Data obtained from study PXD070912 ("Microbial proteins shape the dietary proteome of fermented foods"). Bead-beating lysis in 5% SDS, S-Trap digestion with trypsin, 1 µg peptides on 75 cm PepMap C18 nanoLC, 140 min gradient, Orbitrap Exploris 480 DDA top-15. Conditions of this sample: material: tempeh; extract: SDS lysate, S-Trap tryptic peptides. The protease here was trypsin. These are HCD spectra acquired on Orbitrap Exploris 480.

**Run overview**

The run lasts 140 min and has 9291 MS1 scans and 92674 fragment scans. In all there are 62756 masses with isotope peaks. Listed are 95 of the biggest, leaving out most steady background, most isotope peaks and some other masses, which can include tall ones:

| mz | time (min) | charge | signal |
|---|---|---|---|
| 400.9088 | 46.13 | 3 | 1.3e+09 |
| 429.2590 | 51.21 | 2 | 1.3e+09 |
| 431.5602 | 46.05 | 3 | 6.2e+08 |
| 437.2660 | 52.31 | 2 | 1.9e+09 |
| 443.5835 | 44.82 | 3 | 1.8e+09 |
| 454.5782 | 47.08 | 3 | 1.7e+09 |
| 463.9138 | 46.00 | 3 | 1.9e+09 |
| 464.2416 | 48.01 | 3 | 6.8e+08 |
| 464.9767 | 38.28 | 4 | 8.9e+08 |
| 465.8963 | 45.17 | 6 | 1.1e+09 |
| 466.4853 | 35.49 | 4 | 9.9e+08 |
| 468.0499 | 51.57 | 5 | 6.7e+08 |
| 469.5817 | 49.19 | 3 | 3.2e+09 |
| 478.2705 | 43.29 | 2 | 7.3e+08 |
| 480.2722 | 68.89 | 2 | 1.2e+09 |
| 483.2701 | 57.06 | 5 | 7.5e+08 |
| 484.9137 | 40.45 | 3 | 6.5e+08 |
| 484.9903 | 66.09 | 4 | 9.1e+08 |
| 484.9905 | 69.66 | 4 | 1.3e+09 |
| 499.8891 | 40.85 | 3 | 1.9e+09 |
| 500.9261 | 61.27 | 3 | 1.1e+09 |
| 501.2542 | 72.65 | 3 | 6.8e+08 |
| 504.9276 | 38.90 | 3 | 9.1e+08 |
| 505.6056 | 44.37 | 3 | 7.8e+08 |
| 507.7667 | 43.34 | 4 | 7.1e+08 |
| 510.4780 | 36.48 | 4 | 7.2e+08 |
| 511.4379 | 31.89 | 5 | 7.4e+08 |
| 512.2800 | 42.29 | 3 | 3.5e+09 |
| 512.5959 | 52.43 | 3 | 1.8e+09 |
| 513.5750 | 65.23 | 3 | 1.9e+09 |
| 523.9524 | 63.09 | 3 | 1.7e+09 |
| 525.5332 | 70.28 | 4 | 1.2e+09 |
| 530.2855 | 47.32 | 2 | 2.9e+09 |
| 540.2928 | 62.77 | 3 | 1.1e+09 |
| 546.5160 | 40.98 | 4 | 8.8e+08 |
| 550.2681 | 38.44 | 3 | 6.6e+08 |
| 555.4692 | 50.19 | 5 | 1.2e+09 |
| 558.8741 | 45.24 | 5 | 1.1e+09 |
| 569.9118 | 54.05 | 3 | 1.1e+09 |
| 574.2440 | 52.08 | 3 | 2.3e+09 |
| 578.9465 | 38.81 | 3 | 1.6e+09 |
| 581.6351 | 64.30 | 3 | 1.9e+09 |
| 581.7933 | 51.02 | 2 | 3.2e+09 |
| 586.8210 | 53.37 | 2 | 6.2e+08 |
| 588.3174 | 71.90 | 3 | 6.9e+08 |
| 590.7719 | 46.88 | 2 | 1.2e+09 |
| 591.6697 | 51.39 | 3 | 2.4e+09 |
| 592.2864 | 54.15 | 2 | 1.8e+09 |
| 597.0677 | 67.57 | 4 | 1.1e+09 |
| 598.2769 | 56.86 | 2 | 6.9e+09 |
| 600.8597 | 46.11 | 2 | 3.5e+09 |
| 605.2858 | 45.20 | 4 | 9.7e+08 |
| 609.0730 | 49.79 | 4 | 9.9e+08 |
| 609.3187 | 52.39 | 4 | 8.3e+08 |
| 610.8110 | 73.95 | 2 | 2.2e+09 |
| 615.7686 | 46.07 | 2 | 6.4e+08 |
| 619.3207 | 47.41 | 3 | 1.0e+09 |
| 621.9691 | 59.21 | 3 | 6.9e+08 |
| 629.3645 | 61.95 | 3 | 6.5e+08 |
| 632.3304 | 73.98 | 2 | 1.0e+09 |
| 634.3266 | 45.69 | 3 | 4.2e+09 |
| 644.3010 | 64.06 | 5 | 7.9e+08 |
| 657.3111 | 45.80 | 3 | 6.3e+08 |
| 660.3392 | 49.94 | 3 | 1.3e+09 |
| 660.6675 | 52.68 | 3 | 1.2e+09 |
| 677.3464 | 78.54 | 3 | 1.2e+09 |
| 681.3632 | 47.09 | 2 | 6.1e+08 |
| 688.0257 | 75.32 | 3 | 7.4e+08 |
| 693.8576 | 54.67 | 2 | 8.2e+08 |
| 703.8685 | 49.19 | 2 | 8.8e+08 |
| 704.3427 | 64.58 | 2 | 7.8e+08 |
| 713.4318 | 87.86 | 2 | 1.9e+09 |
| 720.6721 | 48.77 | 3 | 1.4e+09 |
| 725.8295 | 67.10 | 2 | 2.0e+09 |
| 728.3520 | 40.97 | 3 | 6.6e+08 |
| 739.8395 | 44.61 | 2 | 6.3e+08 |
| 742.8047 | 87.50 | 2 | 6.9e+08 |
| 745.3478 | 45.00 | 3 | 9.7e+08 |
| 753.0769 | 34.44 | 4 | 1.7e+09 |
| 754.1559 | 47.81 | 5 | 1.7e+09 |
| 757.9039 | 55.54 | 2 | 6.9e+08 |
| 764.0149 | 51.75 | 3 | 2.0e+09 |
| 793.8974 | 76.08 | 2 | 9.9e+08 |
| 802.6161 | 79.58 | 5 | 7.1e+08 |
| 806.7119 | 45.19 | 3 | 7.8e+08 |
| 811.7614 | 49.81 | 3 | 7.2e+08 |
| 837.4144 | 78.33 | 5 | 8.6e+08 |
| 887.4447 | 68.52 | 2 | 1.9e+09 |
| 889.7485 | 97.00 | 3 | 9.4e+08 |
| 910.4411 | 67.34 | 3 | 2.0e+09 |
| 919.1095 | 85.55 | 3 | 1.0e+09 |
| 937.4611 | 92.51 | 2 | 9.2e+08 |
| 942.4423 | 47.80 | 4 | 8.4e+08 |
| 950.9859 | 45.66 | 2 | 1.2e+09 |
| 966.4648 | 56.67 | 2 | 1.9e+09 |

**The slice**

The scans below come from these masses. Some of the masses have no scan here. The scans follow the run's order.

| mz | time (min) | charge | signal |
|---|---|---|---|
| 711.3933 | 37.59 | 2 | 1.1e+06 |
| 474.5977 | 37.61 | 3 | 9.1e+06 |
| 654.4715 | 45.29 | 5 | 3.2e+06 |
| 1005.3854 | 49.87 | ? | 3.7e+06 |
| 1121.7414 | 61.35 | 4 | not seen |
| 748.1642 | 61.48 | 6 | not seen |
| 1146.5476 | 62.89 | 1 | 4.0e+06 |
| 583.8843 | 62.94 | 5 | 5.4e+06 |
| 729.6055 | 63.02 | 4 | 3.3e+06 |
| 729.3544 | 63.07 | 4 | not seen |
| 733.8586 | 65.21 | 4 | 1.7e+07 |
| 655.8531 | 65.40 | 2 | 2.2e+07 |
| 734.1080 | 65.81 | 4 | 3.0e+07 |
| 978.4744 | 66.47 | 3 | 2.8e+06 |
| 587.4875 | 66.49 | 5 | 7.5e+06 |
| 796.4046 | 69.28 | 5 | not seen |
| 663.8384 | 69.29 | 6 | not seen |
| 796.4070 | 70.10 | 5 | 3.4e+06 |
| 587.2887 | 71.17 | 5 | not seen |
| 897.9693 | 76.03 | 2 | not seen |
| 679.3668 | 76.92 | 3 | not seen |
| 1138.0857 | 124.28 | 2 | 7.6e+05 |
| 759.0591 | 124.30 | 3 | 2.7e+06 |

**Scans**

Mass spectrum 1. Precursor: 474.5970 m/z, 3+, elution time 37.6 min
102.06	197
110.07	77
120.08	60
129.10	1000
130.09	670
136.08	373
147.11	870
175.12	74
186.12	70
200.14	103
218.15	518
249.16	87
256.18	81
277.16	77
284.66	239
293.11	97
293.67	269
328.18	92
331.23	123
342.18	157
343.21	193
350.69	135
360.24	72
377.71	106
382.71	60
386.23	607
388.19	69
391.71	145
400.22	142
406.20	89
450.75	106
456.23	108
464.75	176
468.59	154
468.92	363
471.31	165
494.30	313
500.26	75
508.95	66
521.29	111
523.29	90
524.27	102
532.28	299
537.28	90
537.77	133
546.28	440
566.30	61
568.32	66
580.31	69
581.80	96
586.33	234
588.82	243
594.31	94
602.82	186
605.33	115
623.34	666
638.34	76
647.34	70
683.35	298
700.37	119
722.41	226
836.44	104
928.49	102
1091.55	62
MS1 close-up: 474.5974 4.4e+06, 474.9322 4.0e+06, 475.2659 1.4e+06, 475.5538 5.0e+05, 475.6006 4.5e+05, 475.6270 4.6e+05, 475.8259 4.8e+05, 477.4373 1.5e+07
What each peak is:
102.06	immonium E
120.08	b(2)-NH3(2+)
129.10	y(1)-H2O
130.09	y(1)-NH3
136.08	immonium Y
147.11	y(1)
200.14	y(2)-H2O
218.15	y(2)
249.16	YL-CO internal
256.18	b(2)
277.16	YL internal
284.66	b(5)-H2O(2+)
293.11	EY internal
293.67	b(5)(2+)
331.23	y(3)
342.18	b(6)-NH3(2+)
343.21	b(3)
350.69	b(6)(2+)
388.19	EYL-H2O internal
391.71	b(7)-NH3(2+)
400.22	b(7)(2+)
406.20	EYL internal
456.23	b(8)-NH3(2+)
464.75	b(8)(2+)
468.59	precursor-H2O(3+)
468.92	precursor-NH3(3+)
471.31	b(4)
494.30	y(4)
537.28	b(9)-H2O(2+)
537.77	b(9)-NH3(2+)
546.28	b(9)(2+)
568.32	b(5)-H2O
586.33	b(5)
594.31	b(10)-NH3(2+)
602.82	b(10)(2+)
605.33	y(5)-H2O
623.34	y(5)
638.34	b(11)(2+)
683.35	b(6)-NH3
700.37	b(6)
722.41	y(6)
836.44	y(7)
928.49	b(8)
1091.55	b(9)
Assignment: RVSKDNVEYLAK
P(correct): 99%
Competing matches: -

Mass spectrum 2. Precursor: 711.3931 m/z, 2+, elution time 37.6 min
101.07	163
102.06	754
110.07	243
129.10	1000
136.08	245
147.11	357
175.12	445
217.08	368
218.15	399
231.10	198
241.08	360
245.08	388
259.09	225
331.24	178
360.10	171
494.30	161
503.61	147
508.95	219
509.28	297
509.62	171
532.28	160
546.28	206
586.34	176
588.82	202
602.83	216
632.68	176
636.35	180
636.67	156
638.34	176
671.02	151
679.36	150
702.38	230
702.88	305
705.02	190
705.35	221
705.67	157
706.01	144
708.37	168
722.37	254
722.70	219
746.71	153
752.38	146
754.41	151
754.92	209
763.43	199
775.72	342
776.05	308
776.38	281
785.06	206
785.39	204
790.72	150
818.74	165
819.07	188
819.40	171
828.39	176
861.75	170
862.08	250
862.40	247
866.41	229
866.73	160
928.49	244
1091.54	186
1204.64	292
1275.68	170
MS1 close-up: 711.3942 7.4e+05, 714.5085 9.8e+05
Same neutral mass as scan 1, in a different charge state and at about the same time. Recurring here: that scan's b(9), b(9)(2+), b(10)(2+), b(11)(2+), y(1), y(2), y(3) and y(4).
What each peak is:
102.06	immonium E
129.10	y(1)-H2O
136.08	immonium Y
147.11	y(1)
218.15	y(2)
331.24	y(3)
494.30	y(4)
546.28	b(9)(2+)
586.34	b(5)
602.83	b(10)(2+)
638.34	b(11)(2+)
702.38	precursor-H2O(2+)
702.88	precursor-NH3(2+)
928.49	b(8)
1091.54	b(9)
1204.64	b(10)
1275.68	b(11)
Assignment: RVSKDNVEYLAK
P(correct): 90%
Competing matches: -

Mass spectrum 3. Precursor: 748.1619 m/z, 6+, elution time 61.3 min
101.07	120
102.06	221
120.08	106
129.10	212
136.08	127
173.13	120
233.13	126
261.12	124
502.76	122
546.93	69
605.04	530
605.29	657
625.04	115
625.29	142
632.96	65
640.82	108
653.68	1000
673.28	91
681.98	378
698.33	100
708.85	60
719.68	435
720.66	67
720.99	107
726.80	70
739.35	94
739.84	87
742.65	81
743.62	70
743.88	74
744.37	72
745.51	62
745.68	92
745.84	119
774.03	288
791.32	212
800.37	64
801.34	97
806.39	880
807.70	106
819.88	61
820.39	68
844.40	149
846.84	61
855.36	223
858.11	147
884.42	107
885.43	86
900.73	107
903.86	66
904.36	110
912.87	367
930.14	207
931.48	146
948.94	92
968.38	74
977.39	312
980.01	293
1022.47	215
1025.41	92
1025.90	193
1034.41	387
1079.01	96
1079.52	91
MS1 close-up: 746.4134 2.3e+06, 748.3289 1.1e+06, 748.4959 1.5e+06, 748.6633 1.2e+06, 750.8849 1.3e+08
What each peak is:
101.07	immonium Q
102.06	a(1)
120.08	immonium F
136.08	immonium Y
233.13	PY-CO internal
261.12	PY internal
502.76	y(9)(2+)
546.93	y(14)(3+)
632.96	y(16)(3+)
640.82	y(11)(2+)
673.28	b(5)
681.98	y(17)(3+)
698.33	y(12)(2+)
719.68	y(18)(3+)
726.80	b(11)(2+)
774.03	y(19)(3+)
791.32	b(12)(2+)
801.34	b(6)
806.39	y(20)(3+)
819.88	y(14)(2+)
820.39	y(14)(2+)+i
844.40	y(21)(3+)
846.84	b(13)-NH3(2+)
855.36	b(13)(2+)
884.42	y(15)(2+)
903.86	b(14)-H2O(2+)
904.36	b(14)-NH3(2+)
912.87	b(14)(2+)
948.94	y(16)(2+)
968.38	b(15)-H2O(2+)
977.39	b(15)(2+)
1022.47	y(17)(2+)
1025.41	b(16)-H2O(2+)
1025.90	b(16)-NH3(2+)
1034.41	b(16)(2+)
1079.01	y(18)(2+)
Assignment: EREEEQQEQHEEQDENPYIFEEDKDFETRVETEGGR
P(correct): 90%
Competing matches: -

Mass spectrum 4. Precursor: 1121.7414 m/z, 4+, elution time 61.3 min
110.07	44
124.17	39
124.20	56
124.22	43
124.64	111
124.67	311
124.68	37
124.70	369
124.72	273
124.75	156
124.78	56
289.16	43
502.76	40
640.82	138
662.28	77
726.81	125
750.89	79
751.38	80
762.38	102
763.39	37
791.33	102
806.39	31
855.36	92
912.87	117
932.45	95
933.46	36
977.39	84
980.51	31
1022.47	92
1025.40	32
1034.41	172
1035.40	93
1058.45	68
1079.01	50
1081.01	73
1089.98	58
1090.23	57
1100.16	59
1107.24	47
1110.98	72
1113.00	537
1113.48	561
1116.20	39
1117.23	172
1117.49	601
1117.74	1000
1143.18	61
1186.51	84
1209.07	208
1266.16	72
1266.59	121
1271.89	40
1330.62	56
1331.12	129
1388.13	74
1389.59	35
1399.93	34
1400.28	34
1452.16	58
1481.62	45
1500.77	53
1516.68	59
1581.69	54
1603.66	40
Same neutral mass as scan 3, in a different charge state and at about the same time. The peaks in common include scan 3's b(14)(2+), b(15)(2+), b(16)(2+), y(9)(2+), y(11)(2+), y(17)(2+), y(18)(2+) and y(20)(3+).
What each peak is:
110.07	immonium H
289.16	y(3)
502.76	y(9)(2+)
640.82	y(11)(2+)
662.28	b(10)(2+)
726.81	b(11)(2+)
762.38	y(13)(2+)
791.33	b(12)(2+)
806.39	y(20)(3+)
855.36	b(13)(2+)
912.87	b(14)(2+)
977.39	b(15)(2+)
1022.47	y(17)(2+)
1025.40	b(16)-H2O(2+)
1034.41	b(16)(2+)
1058.45	b(8)
1079.01	y(18)(2+)
1100.16	y(27)(3+)
1117.23	precursor-H2O(4+)
1117.49	precursor-NH3(4+)
1117.74	precursor-NH3(4+)+i
1186.51	b(9)
1209.07	y(20)(2+)
1330.62	y(22)(2+)
1331.12	y(22)(2+)+i
1388.13	y(23)(2+)
1400.28	y(34)(3+)
1452.16	y(24)(2+)
1516.68	y(25)(2+)
Assignment: EREEEQQEQHEEQDENPYIFEEDKDFETRVETEGGR
P(correct): 90%
Competing matches: -

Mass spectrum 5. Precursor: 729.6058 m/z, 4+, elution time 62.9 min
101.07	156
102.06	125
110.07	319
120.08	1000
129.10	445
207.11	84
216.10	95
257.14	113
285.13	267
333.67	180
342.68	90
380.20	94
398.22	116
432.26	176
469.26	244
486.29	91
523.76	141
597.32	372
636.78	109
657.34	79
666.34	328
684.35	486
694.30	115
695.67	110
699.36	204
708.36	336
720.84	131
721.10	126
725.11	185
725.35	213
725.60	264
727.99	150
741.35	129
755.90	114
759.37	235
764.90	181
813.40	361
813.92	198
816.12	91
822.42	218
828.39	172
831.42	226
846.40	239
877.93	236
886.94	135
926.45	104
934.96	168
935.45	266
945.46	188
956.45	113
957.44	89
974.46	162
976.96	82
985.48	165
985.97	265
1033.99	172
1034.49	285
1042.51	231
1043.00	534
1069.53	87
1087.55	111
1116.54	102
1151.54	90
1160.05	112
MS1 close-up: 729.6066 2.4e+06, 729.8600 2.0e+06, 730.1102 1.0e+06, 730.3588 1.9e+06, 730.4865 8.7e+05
What each peak is:
101.07	immonium Q
102.06	immonium E
110.07	immonium H
120.08	immonium F
129.10	y(1)-H2O
216.10	QS internal
257.14	a(2)
285.13	b(2)
333.67	b(6)-H2O(2+)
342.68	b(6)(2+)
398.22	b(3)
432.26	y(3)
469.26	b(4)
523.76	b(9)(2+)
597.32	b(5)
636.78	b(11)(2+)
666.34	b(6)-H2O
684.35	b(6)
694.30	b(12)(2+)
695.67	y(18)(3+)
699.36	y(12)-H2O(2+)
708.36	y(12)(2+)
725.11	precursor-H2O(4+)
725.35	precursor-NH3(4+)
725.60	precursor-NH3(4+)+i
741.35	y(6)-H2O
755.90	y(13)-H2O(2+)
759.37	y(6)
764.90	y(13)(2+)
813.40	b(7)-H2O
822.42	y(14)(2+)
828.39	y(7)-H2O
831.42	b(7)
846.40	y(7)
877.93	y(15)-H2O(2+)
886.94	y(15)(2+)
926.45	y(16)-H2O(2+)
935.45	y(16)(2+)
945.46	b(8)
956.45	y(8)-H2O
957.44	y(8)-NH3
974.46	y(8)
976.96	y(17)-H2O(2+)
985.97	y(17)(2+)
1033.99	y(18)-H2O(2+)
1034.49	y(18)-NH3(2+)
1043.00	y(18)(2+)
1069.53	y(9)-H2O
1087.55	y(9)
1116.54	y(19)(2+)
1151.54	y(20)-NH3(2+)
1160.05	y(20)(2+)
Assignment: HFLAQSFNTN(-17.03)EDIAEKLQSPDDERK
P(correct): 90%
Competing matches: -

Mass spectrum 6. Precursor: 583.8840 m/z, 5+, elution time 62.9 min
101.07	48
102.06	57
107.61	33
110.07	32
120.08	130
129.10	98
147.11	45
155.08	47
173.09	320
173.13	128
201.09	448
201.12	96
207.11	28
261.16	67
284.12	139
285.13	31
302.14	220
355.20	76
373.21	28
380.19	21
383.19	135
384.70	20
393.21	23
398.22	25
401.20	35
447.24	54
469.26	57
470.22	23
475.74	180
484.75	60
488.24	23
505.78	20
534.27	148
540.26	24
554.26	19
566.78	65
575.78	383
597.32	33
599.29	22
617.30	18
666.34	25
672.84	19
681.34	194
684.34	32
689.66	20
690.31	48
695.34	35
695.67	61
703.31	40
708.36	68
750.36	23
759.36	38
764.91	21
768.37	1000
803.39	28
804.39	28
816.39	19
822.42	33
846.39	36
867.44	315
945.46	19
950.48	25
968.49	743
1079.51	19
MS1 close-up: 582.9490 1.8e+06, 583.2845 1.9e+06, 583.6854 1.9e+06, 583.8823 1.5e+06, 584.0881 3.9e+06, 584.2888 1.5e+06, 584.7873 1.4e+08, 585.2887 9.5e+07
What each peak is:
101.07	immonium Q
102.06	immonium E
110.07	immonium H
120.08	immonium F
129.10	y(1)-H2O
147.11	y(1)
285.13	b(2)
380.19	y(6)(2+)
398.22	b(3)
469.26	b(4)
597.32	b(5)
666.34	b(6)-H2O
672.84	y(11)(2+)
684.34	b(6)
695.67	y(18)(3+)
708.36	y(12)(2+)
759.36	y(6)
764.91	y(13)(2+)
816.39	y(21)(3+)
822.42	y(14)(2+)
846.39	y(7)
945.46	b(8)
Assignment: HFLAQSFNTN(-17.03)EDIAEKLQSPDDERK
P(correct): 35%
Competing matches: -

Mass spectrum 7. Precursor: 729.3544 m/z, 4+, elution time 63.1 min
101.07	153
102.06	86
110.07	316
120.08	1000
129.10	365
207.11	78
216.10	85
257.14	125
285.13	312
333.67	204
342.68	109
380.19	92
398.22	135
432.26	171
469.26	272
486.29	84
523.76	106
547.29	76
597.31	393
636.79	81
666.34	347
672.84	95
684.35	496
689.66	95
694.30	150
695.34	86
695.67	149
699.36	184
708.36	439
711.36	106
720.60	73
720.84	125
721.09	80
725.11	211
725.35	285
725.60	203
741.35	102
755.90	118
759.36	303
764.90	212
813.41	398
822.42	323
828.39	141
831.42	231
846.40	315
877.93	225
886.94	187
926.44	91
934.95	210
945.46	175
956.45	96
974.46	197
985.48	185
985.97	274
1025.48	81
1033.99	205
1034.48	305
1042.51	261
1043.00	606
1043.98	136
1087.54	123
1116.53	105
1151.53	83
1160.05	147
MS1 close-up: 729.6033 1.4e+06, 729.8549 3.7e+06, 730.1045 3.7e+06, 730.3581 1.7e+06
Against scan 5, the neutral mass is about 1.01 Da lighter. Recurring here: that scan's y(3), y(6), y(7), y(8), y(9), y(12)(2+), y(13)(2+) and y(14)(2+). Shifted by that mass, divided by the ion's charge: scan 5's y(16)(2+) to 934.95, y(17)(2+) to 985.48, y(18)(3+) to 695.34.
What each peak is:
101.07	immonium Q
102.06	immonium E
110.07	immonium H
120.08	immonium F
129.10	y(1)-H2O
216.10	QS internal
257.14	a(2)
285.13	b(2)
333.67	b(6)-H2O(2+)
342.68	b(6)(2+)
398.22	b(3)
432.26	y(3)
469.26	b(4)
523.76	b(9)(2+)
547.29	y(4)
597.31	b(5)
666.34	b(6)-H2O
672.84	y(11)(2+)
684.35	b(6)
695.34	y(18)(3+)
695.67	y(18)(3+)+i
699.36	y(12)-H2O(2+)
708.36	y(12)(2+)
741.35	y(6)-H2O
755.90	y(13)-H2O(2+)
759.36	y(6)
764.90	y(13)(2+)
813.41	b(7)-H2O
822.42	y(14)(2+)
828.39	b(22)(3+)
831.42	b(7)
846.40	y(7)
877.93	y(15)(2+)
926.44	y(24)(3+)
934.95	y(16)(2+)
945.46	b(8)
956.45	y(8)-H2O
974.46	y(8)
985.48	y(17)(2+)
985.97	y(17)(2+)+i
1033.99	y(18)-NH3(2+)
1087.54	y(9)
Assignment: HFLAQSFNTNE(-18.01)DIAEKLQSPDDERK
P(correct): 70%
Competing matches: HFLAQSFNTNED(-18.01)IAEKLQSPDDERK (15%)

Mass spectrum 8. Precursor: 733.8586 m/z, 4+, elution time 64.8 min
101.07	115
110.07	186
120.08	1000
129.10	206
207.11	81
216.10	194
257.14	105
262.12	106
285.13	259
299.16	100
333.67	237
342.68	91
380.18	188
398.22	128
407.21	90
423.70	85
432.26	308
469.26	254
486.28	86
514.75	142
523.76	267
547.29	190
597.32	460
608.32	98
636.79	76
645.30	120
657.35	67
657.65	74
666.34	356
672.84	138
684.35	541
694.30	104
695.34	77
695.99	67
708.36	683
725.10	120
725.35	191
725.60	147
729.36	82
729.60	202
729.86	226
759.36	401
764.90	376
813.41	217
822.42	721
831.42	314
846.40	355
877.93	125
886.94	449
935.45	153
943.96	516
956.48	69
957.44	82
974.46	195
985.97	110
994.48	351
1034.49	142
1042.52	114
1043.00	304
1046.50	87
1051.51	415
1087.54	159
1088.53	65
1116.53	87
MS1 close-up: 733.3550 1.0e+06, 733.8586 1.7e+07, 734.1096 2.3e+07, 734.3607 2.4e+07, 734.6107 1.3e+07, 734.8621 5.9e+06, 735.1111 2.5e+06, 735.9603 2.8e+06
Against scan 5, the neutral mass is about 17.01 Da heavier. Recurring here: that scan's y(6), y(7), y(8), y(9), y(12)(2+), y(13)(2+), y(14)(2+) and y(15)(2+). Shifted by that mass, divided by the ion's charge: scan 5's b(11)(2+) to 645.30, y(16)(2+) to 943.96, y(17)(2+) to 994.48, y(18)(2+) to 1051.51.
What each peak is:
101.07	immonium Q
110.07	immonium H
120.08	immonium F
129.10	y(1)-H2O
216.10	QS internal
257.14	a(2)
262.12	FN internal
285.13	b(2)
299.16	b(5)(2+)
333.67	b(6)-H2O(2+)
342.68	b(6)(2+)
380.18	y(6)(2+)
398.22	b(3)
407.21	b(7)-H2O(2+)
423.70	y(7)(2+)
432.26	y(3)
469.26	b(4)
514.75	b(9)-H2O(2+)
523.76	b(9)(2+)
547.29	y(4)
597.32	b(5)
608.32	y(10)(2+)
636.79	b(11)-NH3(2+)
645.30	b(11)(2+)
666.34	b(6)-H2O
672.84	y(11)(2+)
684.35	b(6)
694.30	b(12)-NH3(2+)
708.36	y(12)(2+)
725.35	b(19)(3+)
729.36	precursor-H2O(4+)
729.60	precursor-NH3(4+)
729.86	precursor-NH3(4+)+i
759.36	y(6)
764.90	y(13)(2+)
813.41	b(7)-H2O
822.42	y(14)(2+)
831.42	b(7)
846.40	y(7)
877.93	y(15)-H2O(2+)
886.94	y(15)(2+)
935.45	y(16)-NH3(2+)
943.96	y(16)(2+)
957.44	y(8)-NH3
974.46	y(8)
985.97	y(17)-NH3(2+)
994.48	y(17)(2+)
1043.00	y(18)-NH3(2+)
1046.50	b(9)
1051.51	y(18)(2+)
1087.54	y(9)
1116.53	y(19)-NH3(2+)
Assignment: HFLAQSFNTNEDIAEKLQSPDDERK
P(correct): 99%
Competing matches: -

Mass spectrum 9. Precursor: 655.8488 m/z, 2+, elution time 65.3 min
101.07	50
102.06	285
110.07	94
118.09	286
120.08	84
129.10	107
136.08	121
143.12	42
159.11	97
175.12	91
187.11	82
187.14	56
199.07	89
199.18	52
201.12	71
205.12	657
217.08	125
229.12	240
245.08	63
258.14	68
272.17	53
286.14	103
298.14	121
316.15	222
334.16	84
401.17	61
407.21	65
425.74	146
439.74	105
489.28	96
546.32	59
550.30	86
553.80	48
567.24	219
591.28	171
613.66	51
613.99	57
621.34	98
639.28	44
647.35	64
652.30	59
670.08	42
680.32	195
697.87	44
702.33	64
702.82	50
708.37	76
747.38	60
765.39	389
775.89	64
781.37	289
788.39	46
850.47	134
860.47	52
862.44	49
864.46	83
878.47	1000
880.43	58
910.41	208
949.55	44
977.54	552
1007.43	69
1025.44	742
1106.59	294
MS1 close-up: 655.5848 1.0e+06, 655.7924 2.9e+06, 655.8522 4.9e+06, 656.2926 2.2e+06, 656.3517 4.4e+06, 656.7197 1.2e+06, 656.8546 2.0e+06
What each peak is:
102.06	immonium E
110.07	immonium H
118.09	y(1)
187.11	y(2)-H2O
199.07	ES-H2O internal
199.18	a(2)
201.12	VE-CO internal
205.12	y(2)
217.08	ES internal
229.12	VE internal
258.14	SGI internal
316.15	y(3)-H2O
334.16	y(3)
439.74	b(9)(2+)
489.28	b(10)(2+)
550.30	b(5)
553.80	b(11)(2+)
621.34	b(6)
708.37	b(7)
747.38	b(8)-H2O
765.39	b(8)
850.47	a(9)
860.47	b(9)-H2O
878.47	b(9)
949.55	a(10)
977.54	b(10)
1106.59	b(11)
Assignment: ILGHEASGIVESV
P(correct): 99%
Competing matches: -

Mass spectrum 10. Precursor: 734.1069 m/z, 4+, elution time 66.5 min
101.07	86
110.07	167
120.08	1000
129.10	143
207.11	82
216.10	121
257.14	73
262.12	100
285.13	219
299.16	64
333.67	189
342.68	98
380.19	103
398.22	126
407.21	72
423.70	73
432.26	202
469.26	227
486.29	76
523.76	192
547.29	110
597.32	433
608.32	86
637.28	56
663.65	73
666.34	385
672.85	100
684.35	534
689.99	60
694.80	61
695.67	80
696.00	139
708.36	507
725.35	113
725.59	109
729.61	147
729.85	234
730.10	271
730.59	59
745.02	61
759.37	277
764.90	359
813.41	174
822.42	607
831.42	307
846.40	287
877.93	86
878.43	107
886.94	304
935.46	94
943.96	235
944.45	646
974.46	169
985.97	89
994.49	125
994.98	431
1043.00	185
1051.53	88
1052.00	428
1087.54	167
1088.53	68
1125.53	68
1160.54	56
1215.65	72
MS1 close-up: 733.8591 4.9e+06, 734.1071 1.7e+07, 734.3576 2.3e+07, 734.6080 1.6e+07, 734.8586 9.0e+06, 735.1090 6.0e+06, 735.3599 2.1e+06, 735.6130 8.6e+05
Relative to scan 8, the neutral mass is about 0.99 Da heavier. The peaks in common include that scan's y(8), y(9), y(10)(2+), y(11)(2+), y(12)(2+), y(13)(2+), y(14)(2+) and y(15)(2+). Moved by the same mass, divided by the ion's charge: scan 8's y(16)(2+) to 944.45, y(17)(2+) to 994.98, y(18)(2+) to 1052.00.
What each peak is:
101.07	immonium Q
110.07	immonium H
120.08	immonium F
129.10	y(1)-H2O
216.10	QS internal
257.14	a(2)
262.12	FN internal
285.13	b(2)
299.16	b(5)(2+)
333.67	b(6)-H2O(2+)
342.68	b(6)(2+)
380.19	y(6)(2+)
398.22	b(3)
407.21	b(7)-H2O(2+)
423.70	y(7)(2+)
432.26	y(3)
469.26	b(4)
523.76	b(9)(2+)
547.29	y(4)
597.32	b(5)
608.32	y(10)(2+)
637.28	b(11)-NH3(2+)
663.65	y(17)(3+)
666.34	b(6)-H2O
672.85	y(11)(2+)
684.35	b(6)
694.80	b(12)-NH3(2+)
708.36	y(12)(2+)
729.61	precursor-H2O(4+)
729.85	precursor-NH3(4+)
730.10	precursor-NH3(4+)+i
759.37	y(6)
764.90	y(13)(2+)
813.41	b(7)-H2O
822.42	y(14)(2+)
831.42	b(7)
846.40	y(7)
877.93	y(15)-H2O(2+)
878.43	y(15)-NH3(2+)
886.94	y(15)(2+)
935.46	y(16)-H2O(2+)
944.45	y(16)(2+)
974.46	y(8)
985.97	y(17)-H2O(2+)
994.98	y(17)(2+)
1043.00	y(18)-H2O(2+)
1052.00	y(18)(2+)
1087.54	y(9)
1125.53	y(19)(2+)
1160.54	y(20)-NH3(2+)
1215.65	y(10)
Assignment: HFLAQSFNTN(+0.98)EDIAEKLQSPDDERK
P(correct): 80%
Competing matches: HFLAQSFNTNEDIAEKLQSPDDERK as its M+1 isotope (15%); HFLAQSFN(+0.98)TNEDIAEKLQSPDDERK (5%)

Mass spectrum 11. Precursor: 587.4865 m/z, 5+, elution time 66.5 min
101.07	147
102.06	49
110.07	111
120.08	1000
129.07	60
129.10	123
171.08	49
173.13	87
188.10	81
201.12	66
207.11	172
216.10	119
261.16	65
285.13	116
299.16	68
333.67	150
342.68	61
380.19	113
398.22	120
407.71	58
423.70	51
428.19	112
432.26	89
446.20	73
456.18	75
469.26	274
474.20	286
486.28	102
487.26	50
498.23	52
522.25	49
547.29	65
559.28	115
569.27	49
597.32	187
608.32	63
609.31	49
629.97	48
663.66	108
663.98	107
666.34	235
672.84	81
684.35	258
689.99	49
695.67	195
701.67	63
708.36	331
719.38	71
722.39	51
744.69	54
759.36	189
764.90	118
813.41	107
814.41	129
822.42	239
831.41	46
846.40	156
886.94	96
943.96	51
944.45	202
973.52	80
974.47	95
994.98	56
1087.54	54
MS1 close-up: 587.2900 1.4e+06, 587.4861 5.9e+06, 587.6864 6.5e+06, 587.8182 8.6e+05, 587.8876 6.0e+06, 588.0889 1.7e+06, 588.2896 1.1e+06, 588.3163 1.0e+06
Compared with scan 8, this peptide measures about 0.99 Da heavier. Recurring here: scan 8's y(7)(2+), y(9), y(10)(2+), y(11)(2+), y(12)(2+), y(13)(2+), y(14)(2+) and y(15)(2+). Moved by the same mass, divided by the ion's charge: that scan's y(16)(2+) to 944.45, y(17)(2+) to 994.98.
What each peak is:
101.07	immonium Q
102.06	immonium E
110.07	immonium H
120.08	immonium F
129.10	y(1)-H2O
188.10	QS-CO internal
216.10	QS internal
261.16	FL internal
285.13	b(2)
299.16	b(5)(2+)
333.67	b(6)-H2O(2+)
342.68	b(6)(2+)
380.19	y(6)(2+)
398.22	b(3)
423.70	y(7)(2+)
432.26	y(3)
469.26	b(4)
547.29	y(4)
597.32	b(5)
608.32	y(10)(2+)
629.97	y(16)(3+)
663.66	y(17)(3+)
666.34	b(6)-H2O
672.84	y(11)(2+)
684.35	b(6)
701.67	y(18)(3+)
708.36	y(12)(2+)
759.36	y(6)
764.90	y(13)(2+)
813.41	b(7)-H2O
822.42	y(14)(2+)
831.41	b(7)
846.40	y(7)
886.94	y(15)(2+)
944.45	y(16)(2+)
994.98	y(17)(2+)
1087.54	y(9)
Assignment: HFLAQSFNTN(+0.98)EDIAEKLQSPDDERK
P(correct): 85%
Competing matches: HFLAQSFNTNEDIAEKLQSPDDERK as its M+1 isotope (5%)

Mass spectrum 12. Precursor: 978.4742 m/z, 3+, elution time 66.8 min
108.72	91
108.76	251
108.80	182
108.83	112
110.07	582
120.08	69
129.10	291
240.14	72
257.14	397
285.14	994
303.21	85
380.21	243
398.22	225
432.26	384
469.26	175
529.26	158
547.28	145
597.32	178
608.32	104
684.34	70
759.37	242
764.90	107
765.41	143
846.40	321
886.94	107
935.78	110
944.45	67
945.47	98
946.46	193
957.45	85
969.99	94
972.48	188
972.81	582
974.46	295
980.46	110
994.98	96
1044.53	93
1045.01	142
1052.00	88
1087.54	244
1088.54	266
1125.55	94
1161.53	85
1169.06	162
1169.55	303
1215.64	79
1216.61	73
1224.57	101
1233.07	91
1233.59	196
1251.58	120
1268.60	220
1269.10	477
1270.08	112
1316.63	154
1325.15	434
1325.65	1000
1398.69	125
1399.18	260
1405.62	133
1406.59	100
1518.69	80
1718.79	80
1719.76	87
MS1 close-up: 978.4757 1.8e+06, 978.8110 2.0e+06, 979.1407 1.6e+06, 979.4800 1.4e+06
Same neutral mass as scan 11, in a different charge state and at about the same time. Shared peaks include scan 11's y(6), y(7), y(9), y(10)(2+), y(13)(2+), y(15)(2+), y(16)(2+) and y(17)(2+).
What each peak is:
110.07	immonium H
120.08	immonium F
129.10	y(1)-H2O
257.14	a(2)
285.14	b(2)
303.21	y(2)
380.21	b(3)-H2O
398.22	b(3)
432.26	y(3)
469.26	b(4)
547.28	y(4)
597.32	b(5)
608.32	y(10)(2+)
684.34	b(6)
759.37	y(6)
764.90	y(13)(2+)
765.41	y(13)(2+)+i
846.40	y(7)
886.94	y(15)(2+)
944.45	y(16)(2+)
945.47	b(8)
972.48	precursor-H2O(3+)
972.81	precursor-NH3(3+)
974.46	y(8)
980.46	b(17)(2+)
994.98	y(17)(2+)
1052.00	y(18)(2+)
1087.54	y(9)
1088.54	y(9)+i
1125.55	y(19)(2+)
1161.53	b(10)
1169.06	y(20)(2+)
1169.55	y(20)(2+)+i
1215.64	y(10)
1224.57	y(21)-NH3(2+)
1233.07	y(21)(2+)
1251.58	b(22)(2+)
1268.60	y(22)(2+)
1269.10	y(22)(2+)+i
1316.63	y(23)-NH3(2+)
1325.15	y(23)(2+)
1325.65	y(23)(2+)+i
1398.69	y(24)(2+)
1399.18	y(24)(2+)+i
1405.62	b(12)
1518.69	b(13)
1718.79	b(15)
Assignment: HFLAQSFNTN(+0.98)EDIAEKLQSPDDERK
P(correct): 99%
Competing matches: -

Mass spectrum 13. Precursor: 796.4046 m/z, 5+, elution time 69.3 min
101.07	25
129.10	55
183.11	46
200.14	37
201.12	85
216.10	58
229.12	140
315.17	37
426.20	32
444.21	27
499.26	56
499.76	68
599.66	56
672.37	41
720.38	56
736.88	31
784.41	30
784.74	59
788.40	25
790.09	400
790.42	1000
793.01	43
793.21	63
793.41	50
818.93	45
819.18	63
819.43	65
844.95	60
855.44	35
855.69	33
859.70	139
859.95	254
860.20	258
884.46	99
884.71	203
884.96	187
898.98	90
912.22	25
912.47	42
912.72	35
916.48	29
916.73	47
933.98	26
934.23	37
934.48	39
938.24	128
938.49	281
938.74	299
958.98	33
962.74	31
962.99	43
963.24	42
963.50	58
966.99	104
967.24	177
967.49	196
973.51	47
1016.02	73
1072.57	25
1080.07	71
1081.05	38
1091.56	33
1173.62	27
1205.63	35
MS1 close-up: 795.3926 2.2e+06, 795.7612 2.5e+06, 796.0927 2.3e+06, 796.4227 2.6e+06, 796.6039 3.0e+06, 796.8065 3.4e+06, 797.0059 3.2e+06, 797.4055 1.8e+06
What each peak is:
101.07	immonium Q
201.12	a(2)
229.12	b(2)
426.20	b(4)-H2O
444.21	b(4)
599.66	y(16)(3+)
672.37	y(12)(2+)
736.88	y(13)(2+)
898.98	y(16)(2+)
963.50	y(17)(2+)
973.51	y(8)
1072.57	y(9)
1080.07	y(19)-NH3(2+)
1091.56	y(29)(3+)
1173.62	y(10)
Assignment: LDSQVYGDHTSQITKEHLEPNLEGLTVDEAIQNKR
P(correct): 90%
Competing matches: -

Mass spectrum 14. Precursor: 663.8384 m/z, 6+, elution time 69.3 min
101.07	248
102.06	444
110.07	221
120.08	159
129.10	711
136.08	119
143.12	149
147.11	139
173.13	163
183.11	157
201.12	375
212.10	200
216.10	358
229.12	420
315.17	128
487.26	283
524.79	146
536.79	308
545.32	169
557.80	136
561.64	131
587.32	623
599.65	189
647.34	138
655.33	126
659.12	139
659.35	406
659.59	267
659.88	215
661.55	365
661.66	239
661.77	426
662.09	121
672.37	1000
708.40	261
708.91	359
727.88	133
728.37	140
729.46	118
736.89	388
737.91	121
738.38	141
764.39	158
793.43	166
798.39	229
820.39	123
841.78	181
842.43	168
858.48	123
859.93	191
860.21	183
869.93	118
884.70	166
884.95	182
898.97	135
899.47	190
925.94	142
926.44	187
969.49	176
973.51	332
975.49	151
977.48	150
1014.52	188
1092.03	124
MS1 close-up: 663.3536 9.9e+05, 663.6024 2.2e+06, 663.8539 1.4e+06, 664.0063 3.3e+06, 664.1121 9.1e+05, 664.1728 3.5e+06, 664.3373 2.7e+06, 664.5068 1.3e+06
Same neutral mass as scan 13, in a different charge state and at about the same time. Recurring here: scan 13's b(2), y(8), y(12)(2+), y(13)(2+), y(16)(2+) and y(16)(3+).
What each peak is:
101.07	immonium Q
102.06	immonium E
110.07	immonium H
136.08	immonium Y
201.12	a(2)
229.12	b(2)
315.17	SQV internal
487.26	y(8)(2+)
536.79	y(9)(2+)
545.32	y(4)
587.32	y(10)(2+)
599.65	y(16)(3+)
672.37	y(12)(2+)
727.88	y(13)-H2O(2+)
728.37	y(13)-NH3(2+)
736.89	y(13)(2+)
793.43	y(14)(2+)
798.39	b(21)(3+)
858.48	y(7)
898.97	y(16)(2+)
899.47	y(16)(2+)+i
973.51	y(8)
Assignment: LDSQVYGDHTSQITKEHLEPNLEGLTVDEAIQNKR
P(correct): 90%
Competing matches: -

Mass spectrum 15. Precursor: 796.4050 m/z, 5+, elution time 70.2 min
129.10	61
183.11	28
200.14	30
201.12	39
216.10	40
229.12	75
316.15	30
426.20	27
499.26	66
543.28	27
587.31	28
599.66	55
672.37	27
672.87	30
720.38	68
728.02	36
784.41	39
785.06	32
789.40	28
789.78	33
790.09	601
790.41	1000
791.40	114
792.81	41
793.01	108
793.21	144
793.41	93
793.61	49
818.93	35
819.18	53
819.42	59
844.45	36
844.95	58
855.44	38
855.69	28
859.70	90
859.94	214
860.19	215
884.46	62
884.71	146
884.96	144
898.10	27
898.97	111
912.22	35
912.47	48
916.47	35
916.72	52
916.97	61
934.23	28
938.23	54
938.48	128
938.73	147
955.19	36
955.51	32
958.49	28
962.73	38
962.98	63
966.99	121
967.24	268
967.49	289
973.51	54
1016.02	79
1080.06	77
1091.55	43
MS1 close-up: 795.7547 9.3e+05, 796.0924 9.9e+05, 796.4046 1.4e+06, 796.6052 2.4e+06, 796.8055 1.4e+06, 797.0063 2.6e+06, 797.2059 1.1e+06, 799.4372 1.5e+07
Same neutral mass as scan 14, at another charge. Recurring here: that scan's b(2), y(8), y(10)(2+), y(12)(2+), y(16)(2+) and y(16)(3+).
What each peak is:
201.12	a(2)
229.12	b(2)
316.15	b(3)
426.20	b(4)-H2O
543.28	b(5)
587.31	y(10)(2+)
599.66	y(16)(3+)
672.37	y(12)(2+)
672.87	y(12)(2+)+i
728.02	b(19)(3+)
792.81	precursor-H2O(5+)
793.01	precursor-NH3(5+)
793.21	precursor-NH3(5+)+i
793.41	precursor-NH3(5+)+2i
793.61	precursor-NH3(5+)+3i
898.10	b(24)(3+)
898.97	y(16)(2+)
955.51	y(8)-H2O
973.51	y(8)
1080.06	y(19)-NH3(2+)
1091.55	y(29)(3+)
Assignment: LDSQVYGDHTSQITKEHLEPNLEGLTVDEAIQNKR
P(correct): 90%
Competing matches: -

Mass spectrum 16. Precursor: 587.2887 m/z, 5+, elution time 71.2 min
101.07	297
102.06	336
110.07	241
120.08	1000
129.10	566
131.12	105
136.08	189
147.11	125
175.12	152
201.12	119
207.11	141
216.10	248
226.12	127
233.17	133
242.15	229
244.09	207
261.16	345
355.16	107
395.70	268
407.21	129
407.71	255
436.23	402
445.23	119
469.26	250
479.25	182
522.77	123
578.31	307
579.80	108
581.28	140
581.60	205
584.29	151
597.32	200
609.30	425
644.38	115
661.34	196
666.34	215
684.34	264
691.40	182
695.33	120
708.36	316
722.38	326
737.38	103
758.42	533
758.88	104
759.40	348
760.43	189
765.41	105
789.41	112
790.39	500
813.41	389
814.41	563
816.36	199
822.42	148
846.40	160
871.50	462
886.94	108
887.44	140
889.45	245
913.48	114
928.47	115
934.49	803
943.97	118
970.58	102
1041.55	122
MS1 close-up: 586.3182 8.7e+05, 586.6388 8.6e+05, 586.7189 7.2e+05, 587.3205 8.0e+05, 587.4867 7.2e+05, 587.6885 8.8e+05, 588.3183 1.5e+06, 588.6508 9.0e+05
The same neutral mass as scan 8, at another charge, but 6 min later. Recurring here: scan 8's b(4), b(5), b(6), y(7), y(12)(2+), y(14)(2+), y(15)(2+) and y(16)(2+).
What each peak is:
101.07	immonium Q
102.06	immonium E
110.07	immonium H
120.08	immonium F
129.10	y(1)-H2O
147.11	y(1)
407.21	b(7)-H2O(2+)
469.26	b(4)
597.32	b(5)
666.34	b(6)-H2O
684.34	b(6)
708.36	y(12)(2+)
813.41	b(7)-H2O
822.42	y(14)(2+)
846.40	y(7)
886.94	y(15)(2+)
887.44	y(15)(2+)+i
943.97	y(16)(2+)
Assignment: HFLAQSFNTNEDIAEKLQSPDDERK
P(correct): 90%
Competing matches: -
Likely also present: HQGLPQEVLNENLLR (3+, m/z 587.32): y(1) 175.12, b(4) 436.23, b(6) 661.34, y(6) 758.42, b(7) 790.39, y(7) 871.50, b(8) 889.45, y(8) 970.58

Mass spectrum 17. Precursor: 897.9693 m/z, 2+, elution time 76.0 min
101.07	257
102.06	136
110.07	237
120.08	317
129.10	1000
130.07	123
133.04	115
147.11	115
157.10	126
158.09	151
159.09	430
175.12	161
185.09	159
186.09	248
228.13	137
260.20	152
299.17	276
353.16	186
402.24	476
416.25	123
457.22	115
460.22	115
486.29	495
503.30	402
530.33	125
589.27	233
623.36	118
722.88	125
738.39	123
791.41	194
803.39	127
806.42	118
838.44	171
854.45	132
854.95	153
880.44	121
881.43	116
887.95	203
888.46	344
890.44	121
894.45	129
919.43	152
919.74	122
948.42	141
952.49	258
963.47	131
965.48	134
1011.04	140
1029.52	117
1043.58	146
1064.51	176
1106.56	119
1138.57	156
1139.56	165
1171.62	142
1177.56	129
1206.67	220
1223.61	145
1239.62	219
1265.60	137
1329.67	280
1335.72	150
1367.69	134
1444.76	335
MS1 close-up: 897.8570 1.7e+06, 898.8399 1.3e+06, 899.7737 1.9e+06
What each peak is:
101.07	immonium Q
102.06	immonium E
120.08	immonium F
129.10	y(1)-H2O
147.11	y(1)
157.10	a(2)
185.09	b(2)
402.24	y(4)
460.22	b(4)
530.33	y(5)
589.27	b(5)
854.45	y(15)(2+)
854.95	y(15)(2+)+i
1177.56	b(10)-NH3
1206.67	y(11)
1265.60	b(11)
1335.72	y(12)
Assignment: SPFQEYTDLLAKPTGK
P(correct): 90%
Competing matches: -

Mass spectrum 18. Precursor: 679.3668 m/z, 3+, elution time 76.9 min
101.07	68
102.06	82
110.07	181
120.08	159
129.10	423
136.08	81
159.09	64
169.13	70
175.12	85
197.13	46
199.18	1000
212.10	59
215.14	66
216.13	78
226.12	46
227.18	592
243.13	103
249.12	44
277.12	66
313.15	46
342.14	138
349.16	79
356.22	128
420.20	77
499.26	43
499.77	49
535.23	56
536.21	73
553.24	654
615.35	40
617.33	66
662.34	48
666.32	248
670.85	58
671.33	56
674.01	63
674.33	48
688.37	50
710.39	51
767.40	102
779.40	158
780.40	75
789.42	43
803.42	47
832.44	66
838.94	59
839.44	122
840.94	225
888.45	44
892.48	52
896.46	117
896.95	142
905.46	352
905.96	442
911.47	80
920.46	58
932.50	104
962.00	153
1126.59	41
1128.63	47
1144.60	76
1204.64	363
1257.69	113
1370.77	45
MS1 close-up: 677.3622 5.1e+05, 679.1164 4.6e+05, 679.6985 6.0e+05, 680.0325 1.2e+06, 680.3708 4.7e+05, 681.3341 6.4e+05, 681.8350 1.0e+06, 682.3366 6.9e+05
What each peak is:
102.06	immonium E
110.07	immonium H
120.08	immonium F
197.13	TL-H2O internal
199.18	a(2)
212.10	PN internal
215.14	TL internal
216.13	SK internal
227.18	b(2)
243.13	LE internal
277.12	y(5)(2+)
313.15	PNT internal
342.14	y(3)
349.16	PNH internal
356.22	b(3)
420.20	PNHA internal
535.23	y(5)-H2O
536.21	y(5)-NH3
553.24	y(5)
617.33	b(5)
666.32	y(6)
710.39	y(13)(2+)
767.40	y(14)(2+)
779.40	y(7)
840.94	y(15)(2+)
892.48	y(8)
896.46	y(16)-H2O(2+)
896.95	y(16)-NH3(2+)
905.46	y(16)(2+)
905.96	y(16)(2+)+i
962.00	y(17)(2+)
1126.59	b(10)-H2O
1144.60	b(10)
1204.64	y(11)
1257.69	b(11)
1370.77	b(12)
Assignment: ILEFNSKPNTLLLPNHAD
P(correct): 99%
Competing matches: -

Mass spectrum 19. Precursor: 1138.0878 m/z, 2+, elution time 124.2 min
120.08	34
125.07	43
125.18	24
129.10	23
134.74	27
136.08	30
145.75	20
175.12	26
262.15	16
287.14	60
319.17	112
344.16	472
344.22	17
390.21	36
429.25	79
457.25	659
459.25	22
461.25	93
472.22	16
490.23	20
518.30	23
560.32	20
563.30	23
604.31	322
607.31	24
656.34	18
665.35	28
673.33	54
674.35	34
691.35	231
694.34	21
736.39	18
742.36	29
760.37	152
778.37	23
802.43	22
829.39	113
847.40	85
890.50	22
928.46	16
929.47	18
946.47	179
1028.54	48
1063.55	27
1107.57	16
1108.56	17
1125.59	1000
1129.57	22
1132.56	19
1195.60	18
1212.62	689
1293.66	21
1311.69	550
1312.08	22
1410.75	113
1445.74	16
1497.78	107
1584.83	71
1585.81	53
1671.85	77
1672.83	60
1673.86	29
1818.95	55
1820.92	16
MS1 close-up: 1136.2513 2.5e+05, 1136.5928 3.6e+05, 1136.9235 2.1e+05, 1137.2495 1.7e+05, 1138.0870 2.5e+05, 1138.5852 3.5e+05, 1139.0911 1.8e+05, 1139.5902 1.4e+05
What each peak is:
120.08	immonium F
175.12	y(1)
262.15	y(2)
287.14	b(2)
319.17	y(3)
344.16	b(3)
390.21	y(4)
429.25	a(4)
457.25	b(4)
461.25	y(5)
560.32	y(6)
563.30	y(11)(2+)
604.31	b(5)
656.34	y(13)(2+)
665.35	PPEELV internal
691.35	b(6)
760.37	b(7)-H2O
802.43	y(8)
847.40	b(8)-H2O
946.47	b(9)-H2O
1028.54	y(10)
1063.55	b(10)
1107.57	y(11)-H2O
1108.56	y(11)-NH3
1125.59	y(11)
1129.57	precursor-NH3(2+)
1132.56	b(11)-H2O
1195.60	y(12)-NH3
1212.62	y(12)
1311.69	y(13)
1410.75	y(14)
1497.78	y(15)
1584.83	y(16)
1671.85	y(17)
Assignment: (+42.01)-MLGIFSSSVVSPPEELVAAGSR
P(correct): 99%
Competing matches: -

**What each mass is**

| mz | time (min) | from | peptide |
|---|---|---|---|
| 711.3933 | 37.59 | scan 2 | RVSKDNVEYLAK |
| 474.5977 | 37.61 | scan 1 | RVSKDNVEYLAK |
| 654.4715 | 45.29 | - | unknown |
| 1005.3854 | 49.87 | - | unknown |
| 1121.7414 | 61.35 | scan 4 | EREEEQQEQHEEQDENPYIFEEDKDFETRVETEGGR |
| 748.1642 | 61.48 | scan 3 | EREEEQQEQHEEQDENPYIFEEDKDFETRVETEGGR |
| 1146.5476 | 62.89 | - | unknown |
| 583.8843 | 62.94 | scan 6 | HFLAQSFNTN(-17.03)EDIAEKLQSPDDERK (only a guess) |
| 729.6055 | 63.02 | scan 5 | HFLAQSFNTN(-17.03)EDIAEKLQSPDDERK |
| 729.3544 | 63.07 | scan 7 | HFLAQSFNTNE(-18.01)DIAEKLQSPDDERK (site uncertain) |
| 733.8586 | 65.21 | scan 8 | HFLAQSFNTNEDIAEKLQSPDDERK |
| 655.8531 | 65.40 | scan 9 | ILGHEASGIVESV |
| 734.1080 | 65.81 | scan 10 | HFLAQSFNTN(+0.98)EDIAEKLQSPDDERK (modification uncertain) |
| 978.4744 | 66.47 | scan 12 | HFLAQSFNTN(+0.98)EDIAEKLQSPDDERK |
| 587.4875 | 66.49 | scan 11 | HFLAQSFNTN(+0.98)EDIAEKLQSPDDERK |
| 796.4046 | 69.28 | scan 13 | LDSQVYGDHTSQITKEHLEPNLEGLTVDEAIQNKR |
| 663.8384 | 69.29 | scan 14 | LDSQVYGDHTSQITKEHLEPNLEGLTVDEAIQNKR |
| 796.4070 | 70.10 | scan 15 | LDSQVYGDHTSQITKEHLEPNLEGLTVDEAIQNKR |
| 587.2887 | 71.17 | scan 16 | HFLAQSFNTNEDIAEKLQSPDDERK |
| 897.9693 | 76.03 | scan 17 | SPFQEYTDLLAKPTGK |
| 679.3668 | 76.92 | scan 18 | ILEFNSKPNTLLLPNHAD |
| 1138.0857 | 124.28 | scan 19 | (+42.01)-MLGIFSSSVVSPPEELVAAGSR |
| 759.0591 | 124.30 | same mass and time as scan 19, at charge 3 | (+42.01)-MLGIFSSSVVSPPEELVAAGSR |